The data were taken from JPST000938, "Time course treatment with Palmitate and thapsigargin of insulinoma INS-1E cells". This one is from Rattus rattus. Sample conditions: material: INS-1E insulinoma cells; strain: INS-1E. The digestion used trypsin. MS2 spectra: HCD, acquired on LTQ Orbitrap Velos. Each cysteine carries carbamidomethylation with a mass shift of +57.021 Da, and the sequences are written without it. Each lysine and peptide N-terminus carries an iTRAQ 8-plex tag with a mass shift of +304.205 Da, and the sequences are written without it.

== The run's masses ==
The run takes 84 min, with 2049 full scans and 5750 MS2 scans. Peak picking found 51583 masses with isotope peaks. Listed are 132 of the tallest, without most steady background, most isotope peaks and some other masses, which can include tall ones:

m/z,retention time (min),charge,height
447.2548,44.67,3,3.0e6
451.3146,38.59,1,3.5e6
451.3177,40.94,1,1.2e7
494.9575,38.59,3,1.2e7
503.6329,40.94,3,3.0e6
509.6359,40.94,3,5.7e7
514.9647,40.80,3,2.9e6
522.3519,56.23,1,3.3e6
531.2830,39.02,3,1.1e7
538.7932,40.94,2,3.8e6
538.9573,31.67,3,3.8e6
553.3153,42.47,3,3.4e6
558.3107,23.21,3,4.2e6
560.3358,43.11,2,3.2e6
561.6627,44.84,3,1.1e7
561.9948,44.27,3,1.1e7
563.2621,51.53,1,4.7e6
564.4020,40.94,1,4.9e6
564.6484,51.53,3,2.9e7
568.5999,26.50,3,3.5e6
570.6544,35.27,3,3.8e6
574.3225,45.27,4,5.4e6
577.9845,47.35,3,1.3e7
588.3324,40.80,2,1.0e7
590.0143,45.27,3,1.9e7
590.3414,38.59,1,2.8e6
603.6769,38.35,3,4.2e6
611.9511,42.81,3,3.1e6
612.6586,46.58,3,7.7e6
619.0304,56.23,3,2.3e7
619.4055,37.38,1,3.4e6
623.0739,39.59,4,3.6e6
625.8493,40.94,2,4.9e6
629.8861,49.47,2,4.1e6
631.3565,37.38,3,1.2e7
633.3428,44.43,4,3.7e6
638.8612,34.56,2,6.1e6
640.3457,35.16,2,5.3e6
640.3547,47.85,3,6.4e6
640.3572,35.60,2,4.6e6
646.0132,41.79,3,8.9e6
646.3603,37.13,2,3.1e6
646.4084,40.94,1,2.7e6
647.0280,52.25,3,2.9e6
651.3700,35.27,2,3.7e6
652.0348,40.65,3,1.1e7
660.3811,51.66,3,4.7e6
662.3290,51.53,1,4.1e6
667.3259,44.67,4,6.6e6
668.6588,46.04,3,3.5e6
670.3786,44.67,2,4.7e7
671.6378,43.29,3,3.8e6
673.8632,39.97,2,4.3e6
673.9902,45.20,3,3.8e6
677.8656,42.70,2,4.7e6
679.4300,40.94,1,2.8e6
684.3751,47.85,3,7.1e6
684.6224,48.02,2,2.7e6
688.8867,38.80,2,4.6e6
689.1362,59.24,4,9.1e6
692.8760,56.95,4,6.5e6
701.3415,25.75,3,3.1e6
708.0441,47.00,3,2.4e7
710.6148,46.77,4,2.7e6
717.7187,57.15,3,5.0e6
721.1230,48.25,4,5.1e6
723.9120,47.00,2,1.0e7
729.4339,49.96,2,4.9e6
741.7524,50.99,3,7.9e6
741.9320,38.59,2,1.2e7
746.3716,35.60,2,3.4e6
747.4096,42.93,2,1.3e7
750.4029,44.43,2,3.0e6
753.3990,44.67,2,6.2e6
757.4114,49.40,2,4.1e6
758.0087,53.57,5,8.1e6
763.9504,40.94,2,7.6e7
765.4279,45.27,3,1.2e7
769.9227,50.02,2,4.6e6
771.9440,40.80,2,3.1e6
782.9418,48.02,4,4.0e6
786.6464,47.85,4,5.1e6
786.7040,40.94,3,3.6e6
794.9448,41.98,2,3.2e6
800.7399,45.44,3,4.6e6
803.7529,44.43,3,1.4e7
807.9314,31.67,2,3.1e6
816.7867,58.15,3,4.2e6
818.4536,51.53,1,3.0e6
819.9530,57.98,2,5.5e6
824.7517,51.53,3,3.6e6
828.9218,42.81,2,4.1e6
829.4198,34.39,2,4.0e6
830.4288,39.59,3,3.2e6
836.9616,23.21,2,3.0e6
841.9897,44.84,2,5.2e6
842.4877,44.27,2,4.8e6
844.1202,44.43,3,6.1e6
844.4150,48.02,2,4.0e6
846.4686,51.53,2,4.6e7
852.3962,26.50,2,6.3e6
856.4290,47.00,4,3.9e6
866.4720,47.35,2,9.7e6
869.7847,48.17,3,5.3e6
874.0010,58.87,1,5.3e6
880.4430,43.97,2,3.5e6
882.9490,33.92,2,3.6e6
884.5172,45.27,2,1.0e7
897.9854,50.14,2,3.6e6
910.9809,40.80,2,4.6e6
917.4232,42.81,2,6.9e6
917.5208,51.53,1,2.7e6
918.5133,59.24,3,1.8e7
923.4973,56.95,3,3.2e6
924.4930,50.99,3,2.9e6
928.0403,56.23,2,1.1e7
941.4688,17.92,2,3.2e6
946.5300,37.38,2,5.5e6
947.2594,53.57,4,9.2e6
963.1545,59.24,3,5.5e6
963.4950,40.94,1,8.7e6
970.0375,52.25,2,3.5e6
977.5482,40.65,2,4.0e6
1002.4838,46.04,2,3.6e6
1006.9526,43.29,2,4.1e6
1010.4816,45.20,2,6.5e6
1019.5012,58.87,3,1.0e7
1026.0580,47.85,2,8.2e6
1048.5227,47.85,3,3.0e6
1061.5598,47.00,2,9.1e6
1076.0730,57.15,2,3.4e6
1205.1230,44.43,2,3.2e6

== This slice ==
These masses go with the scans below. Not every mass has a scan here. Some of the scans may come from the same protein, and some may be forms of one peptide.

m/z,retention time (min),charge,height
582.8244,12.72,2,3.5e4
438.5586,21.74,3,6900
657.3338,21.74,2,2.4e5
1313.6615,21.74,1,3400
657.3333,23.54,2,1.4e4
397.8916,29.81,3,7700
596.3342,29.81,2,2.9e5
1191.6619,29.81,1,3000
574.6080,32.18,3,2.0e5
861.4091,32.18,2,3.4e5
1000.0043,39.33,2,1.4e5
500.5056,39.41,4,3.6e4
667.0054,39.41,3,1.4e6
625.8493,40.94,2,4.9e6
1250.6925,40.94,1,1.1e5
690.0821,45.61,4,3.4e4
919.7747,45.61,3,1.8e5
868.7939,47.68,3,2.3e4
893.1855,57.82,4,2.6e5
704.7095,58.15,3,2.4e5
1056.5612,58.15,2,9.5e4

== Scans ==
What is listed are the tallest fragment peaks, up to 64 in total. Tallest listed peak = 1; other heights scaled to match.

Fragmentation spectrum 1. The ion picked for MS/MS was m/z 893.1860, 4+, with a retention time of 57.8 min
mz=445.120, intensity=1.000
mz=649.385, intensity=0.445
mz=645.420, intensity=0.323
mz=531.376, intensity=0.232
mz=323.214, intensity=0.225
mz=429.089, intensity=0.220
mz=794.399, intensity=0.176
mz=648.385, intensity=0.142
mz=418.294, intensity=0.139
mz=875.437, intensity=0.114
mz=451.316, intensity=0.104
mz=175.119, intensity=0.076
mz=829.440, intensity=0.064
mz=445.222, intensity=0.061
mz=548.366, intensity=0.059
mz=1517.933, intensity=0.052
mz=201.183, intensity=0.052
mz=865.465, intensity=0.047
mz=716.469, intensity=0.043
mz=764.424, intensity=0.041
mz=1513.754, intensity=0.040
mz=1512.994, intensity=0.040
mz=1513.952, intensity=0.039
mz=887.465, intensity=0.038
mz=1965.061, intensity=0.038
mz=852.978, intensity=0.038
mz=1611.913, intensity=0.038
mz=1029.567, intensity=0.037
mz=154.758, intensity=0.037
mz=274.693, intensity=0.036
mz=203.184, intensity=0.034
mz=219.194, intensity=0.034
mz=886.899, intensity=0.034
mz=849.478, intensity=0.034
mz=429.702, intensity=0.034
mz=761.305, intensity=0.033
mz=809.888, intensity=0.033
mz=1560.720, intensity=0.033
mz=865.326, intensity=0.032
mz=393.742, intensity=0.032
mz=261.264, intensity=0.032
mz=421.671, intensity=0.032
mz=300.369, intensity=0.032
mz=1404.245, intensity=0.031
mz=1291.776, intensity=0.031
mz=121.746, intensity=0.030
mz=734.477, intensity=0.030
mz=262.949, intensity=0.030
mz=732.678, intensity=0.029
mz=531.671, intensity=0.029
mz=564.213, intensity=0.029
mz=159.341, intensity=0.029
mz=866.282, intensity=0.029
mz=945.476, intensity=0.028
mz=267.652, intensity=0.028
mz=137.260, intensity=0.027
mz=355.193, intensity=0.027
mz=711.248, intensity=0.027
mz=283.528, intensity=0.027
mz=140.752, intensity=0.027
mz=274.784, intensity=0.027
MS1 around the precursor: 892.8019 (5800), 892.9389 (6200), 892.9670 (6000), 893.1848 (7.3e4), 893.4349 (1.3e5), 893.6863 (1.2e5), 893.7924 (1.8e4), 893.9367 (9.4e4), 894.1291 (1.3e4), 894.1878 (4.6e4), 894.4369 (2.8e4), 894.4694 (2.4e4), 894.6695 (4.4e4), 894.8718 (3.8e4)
Identified fragments: no ion series assigned
Candidate: not identified

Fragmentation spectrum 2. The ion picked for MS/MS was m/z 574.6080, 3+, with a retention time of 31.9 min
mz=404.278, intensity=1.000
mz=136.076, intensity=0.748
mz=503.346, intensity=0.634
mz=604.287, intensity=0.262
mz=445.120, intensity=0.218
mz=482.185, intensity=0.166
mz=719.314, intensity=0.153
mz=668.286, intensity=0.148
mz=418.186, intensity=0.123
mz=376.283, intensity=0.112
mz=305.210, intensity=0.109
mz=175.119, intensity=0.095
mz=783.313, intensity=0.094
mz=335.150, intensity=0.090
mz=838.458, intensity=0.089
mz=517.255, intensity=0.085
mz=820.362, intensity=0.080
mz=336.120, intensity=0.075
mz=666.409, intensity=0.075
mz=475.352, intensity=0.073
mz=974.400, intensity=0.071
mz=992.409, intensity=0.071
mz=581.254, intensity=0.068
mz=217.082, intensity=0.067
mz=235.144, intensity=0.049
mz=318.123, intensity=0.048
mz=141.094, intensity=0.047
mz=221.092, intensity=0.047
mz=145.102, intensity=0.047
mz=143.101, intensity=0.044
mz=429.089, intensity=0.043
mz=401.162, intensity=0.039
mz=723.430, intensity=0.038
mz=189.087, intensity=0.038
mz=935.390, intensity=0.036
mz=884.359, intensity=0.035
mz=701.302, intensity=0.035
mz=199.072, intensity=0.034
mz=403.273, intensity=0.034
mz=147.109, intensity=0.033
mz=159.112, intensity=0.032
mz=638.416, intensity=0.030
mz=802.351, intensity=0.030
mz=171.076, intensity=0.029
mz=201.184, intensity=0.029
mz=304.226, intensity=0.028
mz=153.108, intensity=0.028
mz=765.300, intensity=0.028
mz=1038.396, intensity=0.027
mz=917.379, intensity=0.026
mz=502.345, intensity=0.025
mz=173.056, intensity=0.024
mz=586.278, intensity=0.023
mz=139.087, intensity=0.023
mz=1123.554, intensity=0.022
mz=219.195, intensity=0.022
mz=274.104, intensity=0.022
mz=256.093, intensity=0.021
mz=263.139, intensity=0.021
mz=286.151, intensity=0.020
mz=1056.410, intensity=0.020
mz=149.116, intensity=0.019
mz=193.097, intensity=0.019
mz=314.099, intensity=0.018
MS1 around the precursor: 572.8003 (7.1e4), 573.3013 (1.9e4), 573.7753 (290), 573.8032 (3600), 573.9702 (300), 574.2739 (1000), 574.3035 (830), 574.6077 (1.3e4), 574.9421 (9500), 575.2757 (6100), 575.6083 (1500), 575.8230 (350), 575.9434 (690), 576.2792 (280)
Identified fragments: y1 (175.119), y2 (335.150), y3 (482.185), y4 (581.254), y5 (668.286), y6 (783.313), y7 (884.359), y9 (1056.410), b1 (404.278), b2 (503.346), b3 (666.409), b4 (723.430), b5 (838.458), y2-NH3 (318.123), y3-CH4SO (418.186), y4-CH4SO (517.255), y5-CH4SO (604.287), y6-CH4SO (719.314), y6-H2O (765.300), y7-CH4SO (820.362), y8-CH4SO (935.390), y9-CH4SO (992.409), y9-H2O (1038.396), b8-H2O (1123.554), a1 (376.283), a2 (475.352), a3 (638.416), int GD (173.056), int DT-CO (189.087), int YG-CO (193.097), int DT-H2O (199.072), int DT (217.082), int YG (221.092), int VY-CO (235.144), int GDT-H2O (256.093), int VY (263.139), int GDT (274.104), int YGD (336.120), imm. Y (136.076), tag ion (305.210)
Candidate: VVYGDTDSVM[Oxidation]CR
Assignment confidence: 0.99
Source protein: DNA polymerase delta catalytic subunit (Pold1, O54747, Rattus norvegicus)

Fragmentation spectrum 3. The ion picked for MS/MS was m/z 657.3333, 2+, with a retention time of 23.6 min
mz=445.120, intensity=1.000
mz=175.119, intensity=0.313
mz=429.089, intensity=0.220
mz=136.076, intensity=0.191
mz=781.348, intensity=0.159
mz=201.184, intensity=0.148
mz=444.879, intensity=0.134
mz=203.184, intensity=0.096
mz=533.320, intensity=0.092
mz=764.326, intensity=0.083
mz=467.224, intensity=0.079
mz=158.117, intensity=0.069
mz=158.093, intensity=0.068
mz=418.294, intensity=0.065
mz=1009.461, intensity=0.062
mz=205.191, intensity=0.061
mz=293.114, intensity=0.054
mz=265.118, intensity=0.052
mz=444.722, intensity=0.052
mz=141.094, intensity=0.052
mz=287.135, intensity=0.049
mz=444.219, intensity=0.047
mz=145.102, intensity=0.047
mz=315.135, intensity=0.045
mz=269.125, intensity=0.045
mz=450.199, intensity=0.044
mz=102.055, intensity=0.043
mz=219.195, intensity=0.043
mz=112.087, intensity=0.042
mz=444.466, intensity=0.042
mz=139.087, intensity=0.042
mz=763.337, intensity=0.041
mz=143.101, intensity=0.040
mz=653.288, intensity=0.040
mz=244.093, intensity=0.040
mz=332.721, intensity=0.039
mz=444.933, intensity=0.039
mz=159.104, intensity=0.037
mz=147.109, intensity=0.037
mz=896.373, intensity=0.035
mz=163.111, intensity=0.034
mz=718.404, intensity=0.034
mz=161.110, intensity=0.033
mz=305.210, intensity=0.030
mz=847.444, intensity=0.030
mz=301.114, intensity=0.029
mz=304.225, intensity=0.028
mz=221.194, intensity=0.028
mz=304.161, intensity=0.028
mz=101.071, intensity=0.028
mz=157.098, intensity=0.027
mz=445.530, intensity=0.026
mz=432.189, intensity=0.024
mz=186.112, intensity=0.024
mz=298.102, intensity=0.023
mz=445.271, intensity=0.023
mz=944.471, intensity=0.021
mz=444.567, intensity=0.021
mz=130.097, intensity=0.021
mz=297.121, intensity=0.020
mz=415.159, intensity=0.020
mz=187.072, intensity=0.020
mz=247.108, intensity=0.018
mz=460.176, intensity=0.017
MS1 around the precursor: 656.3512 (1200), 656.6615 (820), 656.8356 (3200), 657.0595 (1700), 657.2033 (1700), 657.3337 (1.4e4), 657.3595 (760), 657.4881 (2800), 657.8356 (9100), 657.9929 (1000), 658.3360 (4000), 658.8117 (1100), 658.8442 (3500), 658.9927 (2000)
Identified fragments: y1 (175.119), y2 (304.161), y3 (467.224), y5 (653.288), y6 (781.348), y7 (896.373), b1 (418.294), b2 (533.320), b4 (718.404), b5 (847.444), y1-NH3 (158.093), y2-NH3 (287.135), y3-NH3 (450.199), y6-H2O (763.337), y6-NH3 (764.326), int QGE-H2O (297.121), int DQG (301.114), int QGE (315.135), imm. Q (101.071), imm. E (102.055), imm. R-NH3 (112.087), imm. Y (136.076), tag ion (305.210)
Candidate: LDQGEYER
Assignment confidence: 0.99
Source protein: Ankyrin repeat and IBR domain-containing protein 1 (Ankib1, D4A731, Rattus norvegicus)

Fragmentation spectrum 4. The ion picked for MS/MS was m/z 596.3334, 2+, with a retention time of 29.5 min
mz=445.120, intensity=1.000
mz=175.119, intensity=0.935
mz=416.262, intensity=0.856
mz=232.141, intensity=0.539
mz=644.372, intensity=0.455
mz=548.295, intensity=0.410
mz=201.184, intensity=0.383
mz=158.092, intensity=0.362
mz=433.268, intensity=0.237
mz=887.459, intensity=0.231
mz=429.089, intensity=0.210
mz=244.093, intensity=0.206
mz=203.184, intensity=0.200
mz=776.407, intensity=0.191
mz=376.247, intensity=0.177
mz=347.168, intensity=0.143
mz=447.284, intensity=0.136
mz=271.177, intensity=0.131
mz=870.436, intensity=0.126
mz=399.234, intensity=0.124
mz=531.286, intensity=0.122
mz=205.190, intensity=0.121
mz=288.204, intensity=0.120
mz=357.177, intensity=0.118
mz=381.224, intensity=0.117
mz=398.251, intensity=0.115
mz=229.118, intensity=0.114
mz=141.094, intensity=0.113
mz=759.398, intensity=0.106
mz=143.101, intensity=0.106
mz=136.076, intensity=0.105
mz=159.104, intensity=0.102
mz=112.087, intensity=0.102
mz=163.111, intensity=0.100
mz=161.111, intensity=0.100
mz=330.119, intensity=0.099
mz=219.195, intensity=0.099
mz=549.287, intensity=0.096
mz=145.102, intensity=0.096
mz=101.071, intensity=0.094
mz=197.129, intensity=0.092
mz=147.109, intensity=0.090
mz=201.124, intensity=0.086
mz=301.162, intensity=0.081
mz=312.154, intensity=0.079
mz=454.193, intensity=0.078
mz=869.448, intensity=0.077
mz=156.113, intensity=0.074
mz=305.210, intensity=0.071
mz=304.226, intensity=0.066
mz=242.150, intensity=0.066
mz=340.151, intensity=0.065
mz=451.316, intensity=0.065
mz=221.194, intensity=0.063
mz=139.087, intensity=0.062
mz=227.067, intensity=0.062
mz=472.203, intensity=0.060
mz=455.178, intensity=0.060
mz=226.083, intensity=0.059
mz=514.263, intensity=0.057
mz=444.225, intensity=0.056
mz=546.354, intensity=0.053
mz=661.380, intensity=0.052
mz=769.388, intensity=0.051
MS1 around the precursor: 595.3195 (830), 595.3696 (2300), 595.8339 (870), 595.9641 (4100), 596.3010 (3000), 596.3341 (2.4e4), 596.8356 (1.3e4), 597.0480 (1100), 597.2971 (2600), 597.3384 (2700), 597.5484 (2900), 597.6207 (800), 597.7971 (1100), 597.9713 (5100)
Identified fragments: y1 (175.119), y2 (288.204), y3 (416.262), y4 (531.286), y5 (644.372), y6 (759.398), b1 (433.268), b2 (548.295), b3 (661.380), b4 (776.407), y1-NH3 (158.092), y2-NH3 (271.177), y3-H2O (398.251), y3-NH3 (399.234), y4-NH3 (514.263), int DL-CO (201.124), int DL (229.118), int QL (242.150), int DQ (244.093), int LDQ (357.177), int DLDQ (472.203), imm. Q (101.071), imm. R-NH3 (112.087), tag ion (305.210)
Candidate: QDLDQLR
Assignment confidence: 0.99
Source protein: Inositol 1,4,5-trisphosphate-gated calcium channel ITPR1 (Itpr1, P29994, Rattus norvegicus)

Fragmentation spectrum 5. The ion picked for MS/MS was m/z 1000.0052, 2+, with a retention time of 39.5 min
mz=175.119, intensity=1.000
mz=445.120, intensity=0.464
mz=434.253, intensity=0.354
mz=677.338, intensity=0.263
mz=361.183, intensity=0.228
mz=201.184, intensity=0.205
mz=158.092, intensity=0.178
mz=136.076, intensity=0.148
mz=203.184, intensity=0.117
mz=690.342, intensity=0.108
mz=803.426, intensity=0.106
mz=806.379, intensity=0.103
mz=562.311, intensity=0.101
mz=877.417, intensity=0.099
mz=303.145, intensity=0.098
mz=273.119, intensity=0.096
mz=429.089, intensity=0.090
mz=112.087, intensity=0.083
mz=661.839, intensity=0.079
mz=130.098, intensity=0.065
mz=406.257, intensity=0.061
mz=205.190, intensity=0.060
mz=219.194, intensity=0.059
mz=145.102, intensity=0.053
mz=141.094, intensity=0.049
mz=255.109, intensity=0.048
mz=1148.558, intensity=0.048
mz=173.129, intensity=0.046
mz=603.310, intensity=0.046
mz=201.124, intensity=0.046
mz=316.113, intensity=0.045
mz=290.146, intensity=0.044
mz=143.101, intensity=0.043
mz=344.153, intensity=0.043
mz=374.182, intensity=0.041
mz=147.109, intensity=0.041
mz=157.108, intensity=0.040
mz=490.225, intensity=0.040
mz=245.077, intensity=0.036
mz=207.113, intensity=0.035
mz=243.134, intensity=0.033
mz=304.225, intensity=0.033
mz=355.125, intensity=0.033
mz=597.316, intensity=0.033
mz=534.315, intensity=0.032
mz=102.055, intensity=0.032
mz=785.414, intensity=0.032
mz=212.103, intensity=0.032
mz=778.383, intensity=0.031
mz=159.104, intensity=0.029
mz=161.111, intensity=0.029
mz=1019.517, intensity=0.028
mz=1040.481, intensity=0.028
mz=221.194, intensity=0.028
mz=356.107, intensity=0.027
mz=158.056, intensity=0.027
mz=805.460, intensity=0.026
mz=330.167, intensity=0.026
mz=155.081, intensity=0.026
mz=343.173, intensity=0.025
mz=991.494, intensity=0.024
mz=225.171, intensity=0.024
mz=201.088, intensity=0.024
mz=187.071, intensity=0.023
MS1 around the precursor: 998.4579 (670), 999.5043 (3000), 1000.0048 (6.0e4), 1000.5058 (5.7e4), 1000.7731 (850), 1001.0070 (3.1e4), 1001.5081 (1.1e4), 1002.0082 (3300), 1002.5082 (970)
Identified fragments: y1 (175.119), y2 (290.146), y3 (361.183), y4 (490.225), y5 (603.310), y6 (690.342), y7 (803.426), y10²⁺ (597.316), y11²⁺ (661.839), b1 (434.253), b2 (562.311), b3 (677.338), b4 (806.379), b5 (877.417), b6 (1040.481), y1-H2O (157.108), y1-NH3 (158.092), y2-NH3 (273.119), y3-H2O (343.173), y3-NH3 (344.153), y7-H2O (785.414), a1 (406.257), a2 (534.315), a4 (778.383), p-NH3²⁺ (991.494), int LS-CO (173.129), int AD (187.071), int EA (201.088), int LS (201.124), int LE (243.134), int DE (245.077), int DEA (316.113), int SLE (330.167), imm. E (102.055), imm. R-NH3 (112.087), imm. Y (136.076)
Candidate: EQDEAYRLSLEADR
Assignment confidence: 0.99
Source protein: FAS-associated factor 1 (Faf1, Q924K2, Rattus norvegicus)

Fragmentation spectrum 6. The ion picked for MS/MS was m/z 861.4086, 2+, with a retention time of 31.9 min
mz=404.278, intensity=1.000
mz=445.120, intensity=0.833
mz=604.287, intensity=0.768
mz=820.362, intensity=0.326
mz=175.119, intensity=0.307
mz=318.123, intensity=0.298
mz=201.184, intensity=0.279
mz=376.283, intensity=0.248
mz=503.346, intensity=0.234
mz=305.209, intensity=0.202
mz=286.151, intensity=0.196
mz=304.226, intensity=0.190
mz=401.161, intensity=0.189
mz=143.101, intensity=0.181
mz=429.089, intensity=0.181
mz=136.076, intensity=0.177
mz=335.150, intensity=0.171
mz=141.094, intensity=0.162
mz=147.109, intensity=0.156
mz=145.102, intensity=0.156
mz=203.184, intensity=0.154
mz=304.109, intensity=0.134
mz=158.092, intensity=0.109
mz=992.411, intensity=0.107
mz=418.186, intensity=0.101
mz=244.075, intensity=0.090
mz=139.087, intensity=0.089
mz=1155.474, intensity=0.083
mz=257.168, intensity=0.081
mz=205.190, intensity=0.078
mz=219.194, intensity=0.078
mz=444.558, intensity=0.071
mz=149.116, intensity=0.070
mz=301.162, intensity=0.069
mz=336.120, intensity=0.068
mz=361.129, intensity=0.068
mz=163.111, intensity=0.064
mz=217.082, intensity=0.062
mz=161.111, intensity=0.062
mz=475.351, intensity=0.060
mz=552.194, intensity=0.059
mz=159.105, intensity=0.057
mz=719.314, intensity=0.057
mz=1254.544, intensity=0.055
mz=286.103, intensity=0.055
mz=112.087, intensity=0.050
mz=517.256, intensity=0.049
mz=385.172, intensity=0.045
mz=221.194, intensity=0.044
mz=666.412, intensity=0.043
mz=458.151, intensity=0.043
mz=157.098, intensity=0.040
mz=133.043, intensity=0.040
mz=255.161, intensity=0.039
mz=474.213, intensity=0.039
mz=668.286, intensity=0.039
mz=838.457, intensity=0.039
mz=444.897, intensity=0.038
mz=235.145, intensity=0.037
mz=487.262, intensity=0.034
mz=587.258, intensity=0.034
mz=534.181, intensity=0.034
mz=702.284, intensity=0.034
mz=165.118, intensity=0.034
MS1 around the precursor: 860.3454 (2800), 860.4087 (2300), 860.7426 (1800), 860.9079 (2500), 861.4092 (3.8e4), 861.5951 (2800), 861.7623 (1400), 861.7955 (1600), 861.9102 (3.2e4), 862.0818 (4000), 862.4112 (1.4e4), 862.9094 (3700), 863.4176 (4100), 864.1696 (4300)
The same neutral mass as scan 2, at another charge and at about the same time. Recurring here: scan 2's b1, b2, b3, b5, y1, y2 and y5.
Identified fragments: y1 (175.119), y2 (335.150), y5 (668.286), b1 (404.278), b2 (503.346), b3 (666.412), b5 (838.457), y1-NH3 (158.092), y2-NH3 (318.123), y3-CH4SO (418.186), y4-CH4SO (517.256), y5-CH4SO (604.287), y6-CH4SO (719.314), y7-CH4SO (820.362), y9-CH4SO (992.411), y10-CH4SO (1155.474), y11-CH4SO (1254.544), a1 (376.283), a2 (475.351), int TDS-H2O (286.103), int TDS (304.109), int YGD (336.120), imm. R-NH3 (112.087), imm. C(cam) (133.043), imm. Y (136.076), tag ion (305.209)
Candidate: VVYGDTDSVM[Oxidation]CR
Assignment confidence: 0.99
Source protein: DNA polymerase delta catalytic subunit (Pold1, O54747, Rattus norvegicus)

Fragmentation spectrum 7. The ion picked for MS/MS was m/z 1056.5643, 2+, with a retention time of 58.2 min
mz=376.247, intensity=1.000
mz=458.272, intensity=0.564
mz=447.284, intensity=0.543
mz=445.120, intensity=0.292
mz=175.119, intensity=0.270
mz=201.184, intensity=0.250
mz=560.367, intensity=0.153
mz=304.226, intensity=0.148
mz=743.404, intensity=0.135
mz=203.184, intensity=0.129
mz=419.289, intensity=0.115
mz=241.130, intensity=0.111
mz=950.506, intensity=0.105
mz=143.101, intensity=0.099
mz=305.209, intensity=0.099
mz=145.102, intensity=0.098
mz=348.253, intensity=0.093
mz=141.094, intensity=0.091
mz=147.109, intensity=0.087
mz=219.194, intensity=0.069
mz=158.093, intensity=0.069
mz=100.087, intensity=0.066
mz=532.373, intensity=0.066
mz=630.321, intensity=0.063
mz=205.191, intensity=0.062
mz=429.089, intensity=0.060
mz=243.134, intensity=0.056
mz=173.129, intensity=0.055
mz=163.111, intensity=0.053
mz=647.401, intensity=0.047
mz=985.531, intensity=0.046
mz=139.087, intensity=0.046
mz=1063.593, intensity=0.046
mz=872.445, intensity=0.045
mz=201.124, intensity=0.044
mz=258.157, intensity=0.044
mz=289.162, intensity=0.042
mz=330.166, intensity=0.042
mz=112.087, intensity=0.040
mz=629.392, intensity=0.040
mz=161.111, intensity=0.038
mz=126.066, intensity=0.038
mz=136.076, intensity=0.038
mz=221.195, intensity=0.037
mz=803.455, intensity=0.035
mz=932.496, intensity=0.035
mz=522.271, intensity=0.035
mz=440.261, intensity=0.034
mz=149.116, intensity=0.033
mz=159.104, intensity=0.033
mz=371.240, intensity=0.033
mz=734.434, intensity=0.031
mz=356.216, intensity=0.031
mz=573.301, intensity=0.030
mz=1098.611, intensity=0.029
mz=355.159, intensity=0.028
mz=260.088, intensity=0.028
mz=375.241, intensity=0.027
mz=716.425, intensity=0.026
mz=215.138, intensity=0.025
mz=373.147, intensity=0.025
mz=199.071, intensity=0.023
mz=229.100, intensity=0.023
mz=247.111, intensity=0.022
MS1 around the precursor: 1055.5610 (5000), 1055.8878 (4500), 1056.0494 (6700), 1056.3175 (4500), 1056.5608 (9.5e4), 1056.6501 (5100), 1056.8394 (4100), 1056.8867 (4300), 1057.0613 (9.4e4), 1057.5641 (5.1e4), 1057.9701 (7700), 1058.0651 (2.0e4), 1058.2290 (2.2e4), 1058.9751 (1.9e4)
Identified fragments: y1 (175.119), y4 (522.271), b1 (376.247), b2 (447.284), b3 (560.367), b4 (647.401), b5 (734.434), b7 (950.506), b8 (1063.593), y1-NH3 (158.093), y2-CH4SO (258.157), y3-CH4SO (371.240), y4-CH4SO (458.272), y6-CH4SO (630.321), y7-CH4SO (743.404), y8-CH4SO (872.445), y9-CH4SO (985.531), y10-CH4SO (1098.611), y10-NH3²⁺ (573.301), b4-H2O (629.392), b5-H2O (716.425), b6-H2O (803.455), b7-H2O (932.496), a1 (348.253), a2 (419.289), a3 (532.373), int LS-CO (173.129), int LS (201.124), int EL-CO (215.138), int EL (243.134), int GDS (260.088), int SEL (330.166), int ELL (356.216), imm. R-NH3 (112.087), tag ion (305.209)
Candidate: AALSSSELLELGDSLM[Oxidation]R
Assignment confidence: 0.99
Source protein: Ankyrin repeat and IBR domain-containing protein 1 (Ankib1, D4A731, Rattus norvegicus)

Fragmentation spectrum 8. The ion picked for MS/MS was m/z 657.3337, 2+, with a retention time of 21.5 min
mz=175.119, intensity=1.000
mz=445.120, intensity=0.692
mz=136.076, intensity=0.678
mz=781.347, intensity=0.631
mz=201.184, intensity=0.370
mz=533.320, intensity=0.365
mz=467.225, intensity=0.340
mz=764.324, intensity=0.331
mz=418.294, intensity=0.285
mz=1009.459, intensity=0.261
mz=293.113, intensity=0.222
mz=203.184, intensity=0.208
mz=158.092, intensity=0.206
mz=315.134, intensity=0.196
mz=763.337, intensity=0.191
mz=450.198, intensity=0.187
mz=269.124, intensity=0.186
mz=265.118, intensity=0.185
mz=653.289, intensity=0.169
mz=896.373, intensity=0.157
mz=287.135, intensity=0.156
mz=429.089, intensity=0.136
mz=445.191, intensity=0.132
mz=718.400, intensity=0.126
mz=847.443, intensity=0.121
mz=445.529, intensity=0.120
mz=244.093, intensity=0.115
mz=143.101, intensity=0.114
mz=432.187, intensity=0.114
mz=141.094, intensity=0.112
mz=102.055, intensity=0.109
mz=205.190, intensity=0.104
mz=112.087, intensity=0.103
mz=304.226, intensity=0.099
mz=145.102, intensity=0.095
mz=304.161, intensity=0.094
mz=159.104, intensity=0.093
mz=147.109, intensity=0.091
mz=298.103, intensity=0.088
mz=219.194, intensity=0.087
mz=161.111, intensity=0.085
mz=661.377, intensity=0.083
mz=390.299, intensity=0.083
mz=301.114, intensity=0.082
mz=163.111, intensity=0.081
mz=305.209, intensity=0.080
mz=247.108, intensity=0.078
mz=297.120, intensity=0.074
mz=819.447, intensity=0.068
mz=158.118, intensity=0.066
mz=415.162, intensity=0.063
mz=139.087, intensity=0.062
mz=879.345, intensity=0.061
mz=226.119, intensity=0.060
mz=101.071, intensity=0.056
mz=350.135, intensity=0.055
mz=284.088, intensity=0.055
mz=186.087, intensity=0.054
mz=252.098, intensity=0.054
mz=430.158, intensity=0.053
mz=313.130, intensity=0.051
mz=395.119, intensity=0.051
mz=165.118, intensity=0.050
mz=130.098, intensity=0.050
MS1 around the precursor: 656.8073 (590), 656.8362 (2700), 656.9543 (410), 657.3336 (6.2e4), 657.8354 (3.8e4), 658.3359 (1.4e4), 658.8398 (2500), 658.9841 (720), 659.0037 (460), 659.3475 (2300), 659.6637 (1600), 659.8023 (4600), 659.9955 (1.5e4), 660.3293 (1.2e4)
Same precursor as scan 3, but 2 min earlier. Recurring here: scan 3's b4, b5, y1, y2, y3, y5, y6 and y7.
Identified fragments: y1 (175.119), y2 (304.161), y3 (467.225), y5 (653.289), y6 (781.347), y7 (896.373), b1 (418.294), b2 (533.320), b3 (661.377), b4 (718.400), b5 (847.443), y1-NH3 (158.092), y2-NH3 (287.135), y3-NH3 (450.198), y6-H2O (763.337), y6-NH3 (764.324), y7-NH3 (879.345), a1 (390.299), a5 (819.447), int QG (186.087), int DQ (244.093), int EY-CO (265.118), int EY (293.113), int QGE-H2O (297.120), int DQG (301.114), int QGE (315.134), int GEY (350.135), int DQGE (430.158), imm. Q (101.071), imm. E (102.055), imm. R-NH3 (112.087), imm. Y (136.076), tag ion (305.209)
Candidate: LDQGEYER
Assignment confidence: 0.99
Source protein: Ankyrin repeat and IBR domain-containing protein 1 (Ankib1, D4A731, Rattus norvegicus)

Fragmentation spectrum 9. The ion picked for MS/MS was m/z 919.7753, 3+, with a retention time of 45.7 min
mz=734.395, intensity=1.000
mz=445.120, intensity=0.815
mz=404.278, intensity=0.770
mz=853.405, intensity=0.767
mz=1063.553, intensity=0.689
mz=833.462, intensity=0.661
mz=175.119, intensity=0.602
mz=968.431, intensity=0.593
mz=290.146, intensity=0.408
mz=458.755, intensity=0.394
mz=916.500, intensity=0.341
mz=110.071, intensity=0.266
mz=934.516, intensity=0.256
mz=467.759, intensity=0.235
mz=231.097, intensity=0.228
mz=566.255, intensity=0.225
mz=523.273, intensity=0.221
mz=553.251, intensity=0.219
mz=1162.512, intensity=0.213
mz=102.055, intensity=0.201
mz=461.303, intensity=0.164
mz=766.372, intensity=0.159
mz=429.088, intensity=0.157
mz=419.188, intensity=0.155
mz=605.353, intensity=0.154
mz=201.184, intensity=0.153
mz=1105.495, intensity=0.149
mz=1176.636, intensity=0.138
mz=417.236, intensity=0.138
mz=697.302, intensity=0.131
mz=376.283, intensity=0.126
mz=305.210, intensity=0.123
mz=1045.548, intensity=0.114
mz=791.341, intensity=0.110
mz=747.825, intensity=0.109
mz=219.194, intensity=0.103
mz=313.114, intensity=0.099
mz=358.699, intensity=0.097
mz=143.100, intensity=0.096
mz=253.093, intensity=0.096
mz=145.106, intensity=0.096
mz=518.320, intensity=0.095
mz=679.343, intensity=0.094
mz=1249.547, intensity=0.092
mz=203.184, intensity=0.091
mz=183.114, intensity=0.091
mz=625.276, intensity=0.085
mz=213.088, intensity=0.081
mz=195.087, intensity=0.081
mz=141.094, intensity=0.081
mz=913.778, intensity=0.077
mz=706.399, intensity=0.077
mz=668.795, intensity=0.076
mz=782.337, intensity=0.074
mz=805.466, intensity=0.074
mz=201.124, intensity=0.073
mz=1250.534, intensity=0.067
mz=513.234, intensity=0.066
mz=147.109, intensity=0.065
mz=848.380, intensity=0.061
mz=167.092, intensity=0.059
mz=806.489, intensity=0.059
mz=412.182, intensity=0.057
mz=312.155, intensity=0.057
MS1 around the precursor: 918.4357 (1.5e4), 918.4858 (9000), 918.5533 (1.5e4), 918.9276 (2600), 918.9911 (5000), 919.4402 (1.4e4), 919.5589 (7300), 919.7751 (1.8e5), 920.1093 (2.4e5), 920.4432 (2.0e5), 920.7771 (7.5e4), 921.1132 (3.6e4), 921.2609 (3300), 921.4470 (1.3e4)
Identified fragments: y1 (175.119), y2 (290.146), y3 (419.188), y4 (566.255), y5 (679.343), y6 (766.372), y7 (853.405), y8 (968.431), y9 (1105.495), y9²⁺ (553.251), y10 (1162.512), y11 (1249.547), y11²⁺ (625.276), y12²⁺ (668.795), y13²⁺ (697.302), y14²⁺ (747.825), y15²⁺ (791.341), b1 (404.278), b2 (461.303), b3 (518.320), b4 (605.353), b5 (734.395), b6 (833.462), b7 (934.516), b8 (1063.553), b9 (1176.636), y15-H2O²⁺ (782.337), b7-H2O (916.500), b8-H2O (1045.548), a1 (376.283), a5 (706.399), a6 (805.466), p-H2O³⁺ (913.778), int GH-CO (167.092), int VT-H2O (183.114), int GH (195.087), int VT (201.124), int TE-H2O (213.088), int TE (231.097), int HD (253.093), imm. E (102.055), imm. H (110.071), tag ion (305.210), y11 13C (1250.534)
Candidate: VGGSEVTELSTGSSGHDSSLFEDR
Assignment confidence: 0.99
Source protein: Bromodomain containing 7 (Brd7, A0A0G2JTM7, Rattus norvegicus)

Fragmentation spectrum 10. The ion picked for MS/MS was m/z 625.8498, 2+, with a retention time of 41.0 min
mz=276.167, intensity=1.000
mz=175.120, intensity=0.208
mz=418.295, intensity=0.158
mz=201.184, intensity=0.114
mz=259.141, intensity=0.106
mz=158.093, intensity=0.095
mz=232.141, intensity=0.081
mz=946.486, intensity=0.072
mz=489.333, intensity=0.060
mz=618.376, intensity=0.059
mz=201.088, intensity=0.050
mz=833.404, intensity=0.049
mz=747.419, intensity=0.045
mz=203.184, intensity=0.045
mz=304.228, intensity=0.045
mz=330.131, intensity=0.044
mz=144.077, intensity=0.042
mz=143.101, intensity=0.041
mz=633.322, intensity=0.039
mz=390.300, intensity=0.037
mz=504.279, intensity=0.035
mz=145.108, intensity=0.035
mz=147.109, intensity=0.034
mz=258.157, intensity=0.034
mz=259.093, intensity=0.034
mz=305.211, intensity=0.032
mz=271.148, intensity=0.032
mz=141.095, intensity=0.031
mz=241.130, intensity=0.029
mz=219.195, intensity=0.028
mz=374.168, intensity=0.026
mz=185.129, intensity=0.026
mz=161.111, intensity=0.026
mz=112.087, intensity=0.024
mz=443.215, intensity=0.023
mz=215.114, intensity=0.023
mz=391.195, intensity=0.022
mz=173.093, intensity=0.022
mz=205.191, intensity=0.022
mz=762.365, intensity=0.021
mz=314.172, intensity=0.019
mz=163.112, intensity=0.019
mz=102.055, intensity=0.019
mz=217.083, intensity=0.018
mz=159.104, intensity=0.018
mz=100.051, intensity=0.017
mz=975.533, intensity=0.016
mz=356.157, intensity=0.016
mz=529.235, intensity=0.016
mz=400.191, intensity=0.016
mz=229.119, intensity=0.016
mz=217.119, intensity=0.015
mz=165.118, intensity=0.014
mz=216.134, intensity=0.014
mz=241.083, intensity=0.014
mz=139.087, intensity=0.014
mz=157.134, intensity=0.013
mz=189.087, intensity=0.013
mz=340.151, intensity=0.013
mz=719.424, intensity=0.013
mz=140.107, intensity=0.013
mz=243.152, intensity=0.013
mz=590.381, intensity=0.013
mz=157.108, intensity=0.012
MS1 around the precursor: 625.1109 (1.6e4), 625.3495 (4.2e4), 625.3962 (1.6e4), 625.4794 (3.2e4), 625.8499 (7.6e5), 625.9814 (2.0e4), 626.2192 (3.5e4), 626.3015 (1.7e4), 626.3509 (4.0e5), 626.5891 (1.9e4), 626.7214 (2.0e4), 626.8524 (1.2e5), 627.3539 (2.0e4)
Identified fragments: y1 (175.120), y2 (276.167), y3 (391.195), y4 (504.279), y5 (633.322), y6 (762.365), y7 (833.404), b1 (418.295), b2 (489.333), b3 (618.376), b4 (747.419), b6 (975.533), y1-H2O (157.108), y1-NH3 (158.093), y2-H2O (258.157), y2-NH3 (259.141), y3-NH3 (374.168), a1 (390.300), a3 (590.381), a4 (719.424), int AE-CO (173.093), int DT-CO (189.087), int AE (201.088), int DT (217.083), int LD (229.119), int EE-H2O (241.083), int EE (259.093), int AEE (330.131), int AEEL (443.215), imm. E (102.055), imm. R-NH3 (112.087), tag ion (305.211)
Candidate: LAEELDTR
Assignment confidence: 0.99
Source protein: E3 ubiquitin-protein ligase NEDD4 (Nedd4, Q62940, Rattus norvegicus)

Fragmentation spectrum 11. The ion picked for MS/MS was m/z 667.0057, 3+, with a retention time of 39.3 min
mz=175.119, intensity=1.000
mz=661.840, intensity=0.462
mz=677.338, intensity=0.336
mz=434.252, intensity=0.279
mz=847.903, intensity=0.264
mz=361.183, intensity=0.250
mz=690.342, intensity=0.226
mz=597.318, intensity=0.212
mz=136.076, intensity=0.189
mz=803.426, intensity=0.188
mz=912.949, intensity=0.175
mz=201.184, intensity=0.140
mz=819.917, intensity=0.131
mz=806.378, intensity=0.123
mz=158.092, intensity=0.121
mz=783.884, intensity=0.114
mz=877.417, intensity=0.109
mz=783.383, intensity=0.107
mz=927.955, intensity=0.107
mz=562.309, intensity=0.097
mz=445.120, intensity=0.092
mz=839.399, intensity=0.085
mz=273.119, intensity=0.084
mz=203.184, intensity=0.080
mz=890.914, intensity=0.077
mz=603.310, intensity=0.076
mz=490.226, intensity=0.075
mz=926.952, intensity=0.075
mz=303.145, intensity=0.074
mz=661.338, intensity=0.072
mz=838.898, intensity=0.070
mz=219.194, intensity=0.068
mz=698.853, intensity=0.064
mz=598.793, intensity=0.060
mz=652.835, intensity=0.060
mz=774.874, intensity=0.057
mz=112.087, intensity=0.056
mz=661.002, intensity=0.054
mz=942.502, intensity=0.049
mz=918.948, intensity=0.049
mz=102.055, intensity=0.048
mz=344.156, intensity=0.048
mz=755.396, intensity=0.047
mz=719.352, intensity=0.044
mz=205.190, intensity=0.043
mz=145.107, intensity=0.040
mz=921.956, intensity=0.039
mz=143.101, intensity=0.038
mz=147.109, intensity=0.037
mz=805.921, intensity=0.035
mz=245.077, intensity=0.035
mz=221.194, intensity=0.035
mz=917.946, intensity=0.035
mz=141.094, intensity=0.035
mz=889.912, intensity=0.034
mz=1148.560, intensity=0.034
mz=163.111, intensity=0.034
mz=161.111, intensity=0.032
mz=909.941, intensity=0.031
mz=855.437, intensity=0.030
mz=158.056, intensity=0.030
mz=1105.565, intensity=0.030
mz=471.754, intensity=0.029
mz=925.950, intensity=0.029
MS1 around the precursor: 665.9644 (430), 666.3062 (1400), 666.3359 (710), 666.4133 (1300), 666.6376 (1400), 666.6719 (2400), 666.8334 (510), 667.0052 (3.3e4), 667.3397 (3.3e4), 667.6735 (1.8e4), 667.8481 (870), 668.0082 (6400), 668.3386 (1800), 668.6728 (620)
Same neutral mass as scan 5, at another charge and at about the same time. Shared peaks include scan 5's y1, y3, y4, y5, y6, y7, y10²⁺ and y11²⁺.
Identified fragments: y1 (175.119), y3 (361.183), y4 (490.226), y5 (603.310), y6 (690.342), y7 (803.426), y10²⁺ (597.318), y11²⁺ (661.840), y12²⁺ (719.352), y13²⁺ (783.383), b1 (434.252), b2 (562.309), b3 (677.338), b4 (806.378), b5 (877.417), b7²⁺ (598.793), b9²⁺ (698.853), b10²⁺ (755.396), b11²⁺ (819.917), b12²⁺ (855.437), b13²⁺ (912.949), y1-NH3 (158.092), y2-NH3 (273.119), y3-NH3 (344.156), y8-NH3 (942.502), y8-NH3²⁺ (471.754), y9-NH3 (1105.565), y11-H2O²⁺ (652.835), y13-NH3²⁺ (774.874), p-H2O³⁺ (661.002), int DE (245.077), imm. E (102.055), imm. R-NH3 (112.087), imm. Y (136.076), p-H2O³⁺ 13C (661.338), y13²⁺ 13C (783.884)
Candidate: EQDEAYRLSLEADR
Assignment confidence: 0.99
Source protein: FAS-associated factor 1 (Faf1, Q924K2, Rattus norvegicus)

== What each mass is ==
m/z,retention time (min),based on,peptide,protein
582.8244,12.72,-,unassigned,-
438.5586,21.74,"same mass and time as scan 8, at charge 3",LDQGEYER,Ankib1
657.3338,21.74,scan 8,LDQGEYER,Ankib1
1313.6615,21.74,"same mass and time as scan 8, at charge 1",LDQGEYER,Ankib1
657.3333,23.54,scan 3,LDQGEYER,Ankib1
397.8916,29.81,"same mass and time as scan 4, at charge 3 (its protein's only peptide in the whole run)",QDLDQLR,Itpr1 (rests on one peptide)
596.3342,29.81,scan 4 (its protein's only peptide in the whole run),QDLDQLR,Itpr1 (rests on one peptide)
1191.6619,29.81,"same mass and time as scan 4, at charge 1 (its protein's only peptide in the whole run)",QDLDQLR,Itpr1 (rests on one peptide)
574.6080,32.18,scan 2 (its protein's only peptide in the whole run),VVYGDTDSVM[Oxidation]CR,Pold1 (rests on one peptide)
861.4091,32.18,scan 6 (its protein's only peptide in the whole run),VVYGDTDSVM[Oxidation]CR,Pold1 (rests on one peptide)
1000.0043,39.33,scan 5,EQDEAYRLSLEADR,Faf1
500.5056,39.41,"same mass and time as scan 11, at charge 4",EQDEAYRLSLEADR,Faf1
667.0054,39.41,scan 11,EQDEAYRLSLEADR,Faf1
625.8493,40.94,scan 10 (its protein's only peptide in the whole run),LAEELDTR,Nedd4 (rests on one peptide)
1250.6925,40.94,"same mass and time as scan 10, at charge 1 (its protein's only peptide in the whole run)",LAEELDTR,Nedd4 (rests on one peptide)
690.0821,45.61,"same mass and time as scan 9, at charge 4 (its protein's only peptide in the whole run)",VGGSEVTELSTGSSGHDSSLFEDR,Brd7 (rests on one peptide)
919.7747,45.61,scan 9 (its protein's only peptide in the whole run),VGGSEVTELSTGSSGHDSSLFEDR,Brd7 (rests on one peptide)
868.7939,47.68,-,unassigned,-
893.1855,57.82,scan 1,unassigned,-
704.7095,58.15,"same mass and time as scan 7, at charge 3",AALSSSELLELGDSLM[Oxidation]R,Ankib1
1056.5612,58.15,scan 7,AALSSSELLELGDSLM[Oxidation]R,Ankib1

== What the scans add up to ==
- Scans 3, 7 and 8: 2 peptides of Ankyrin repeat and IBR domain-containing protein 1 (Ankib1, D4A731, Rattus norvegicus). These scans cover residues 129-136 and 909-925 of its 1091 residues.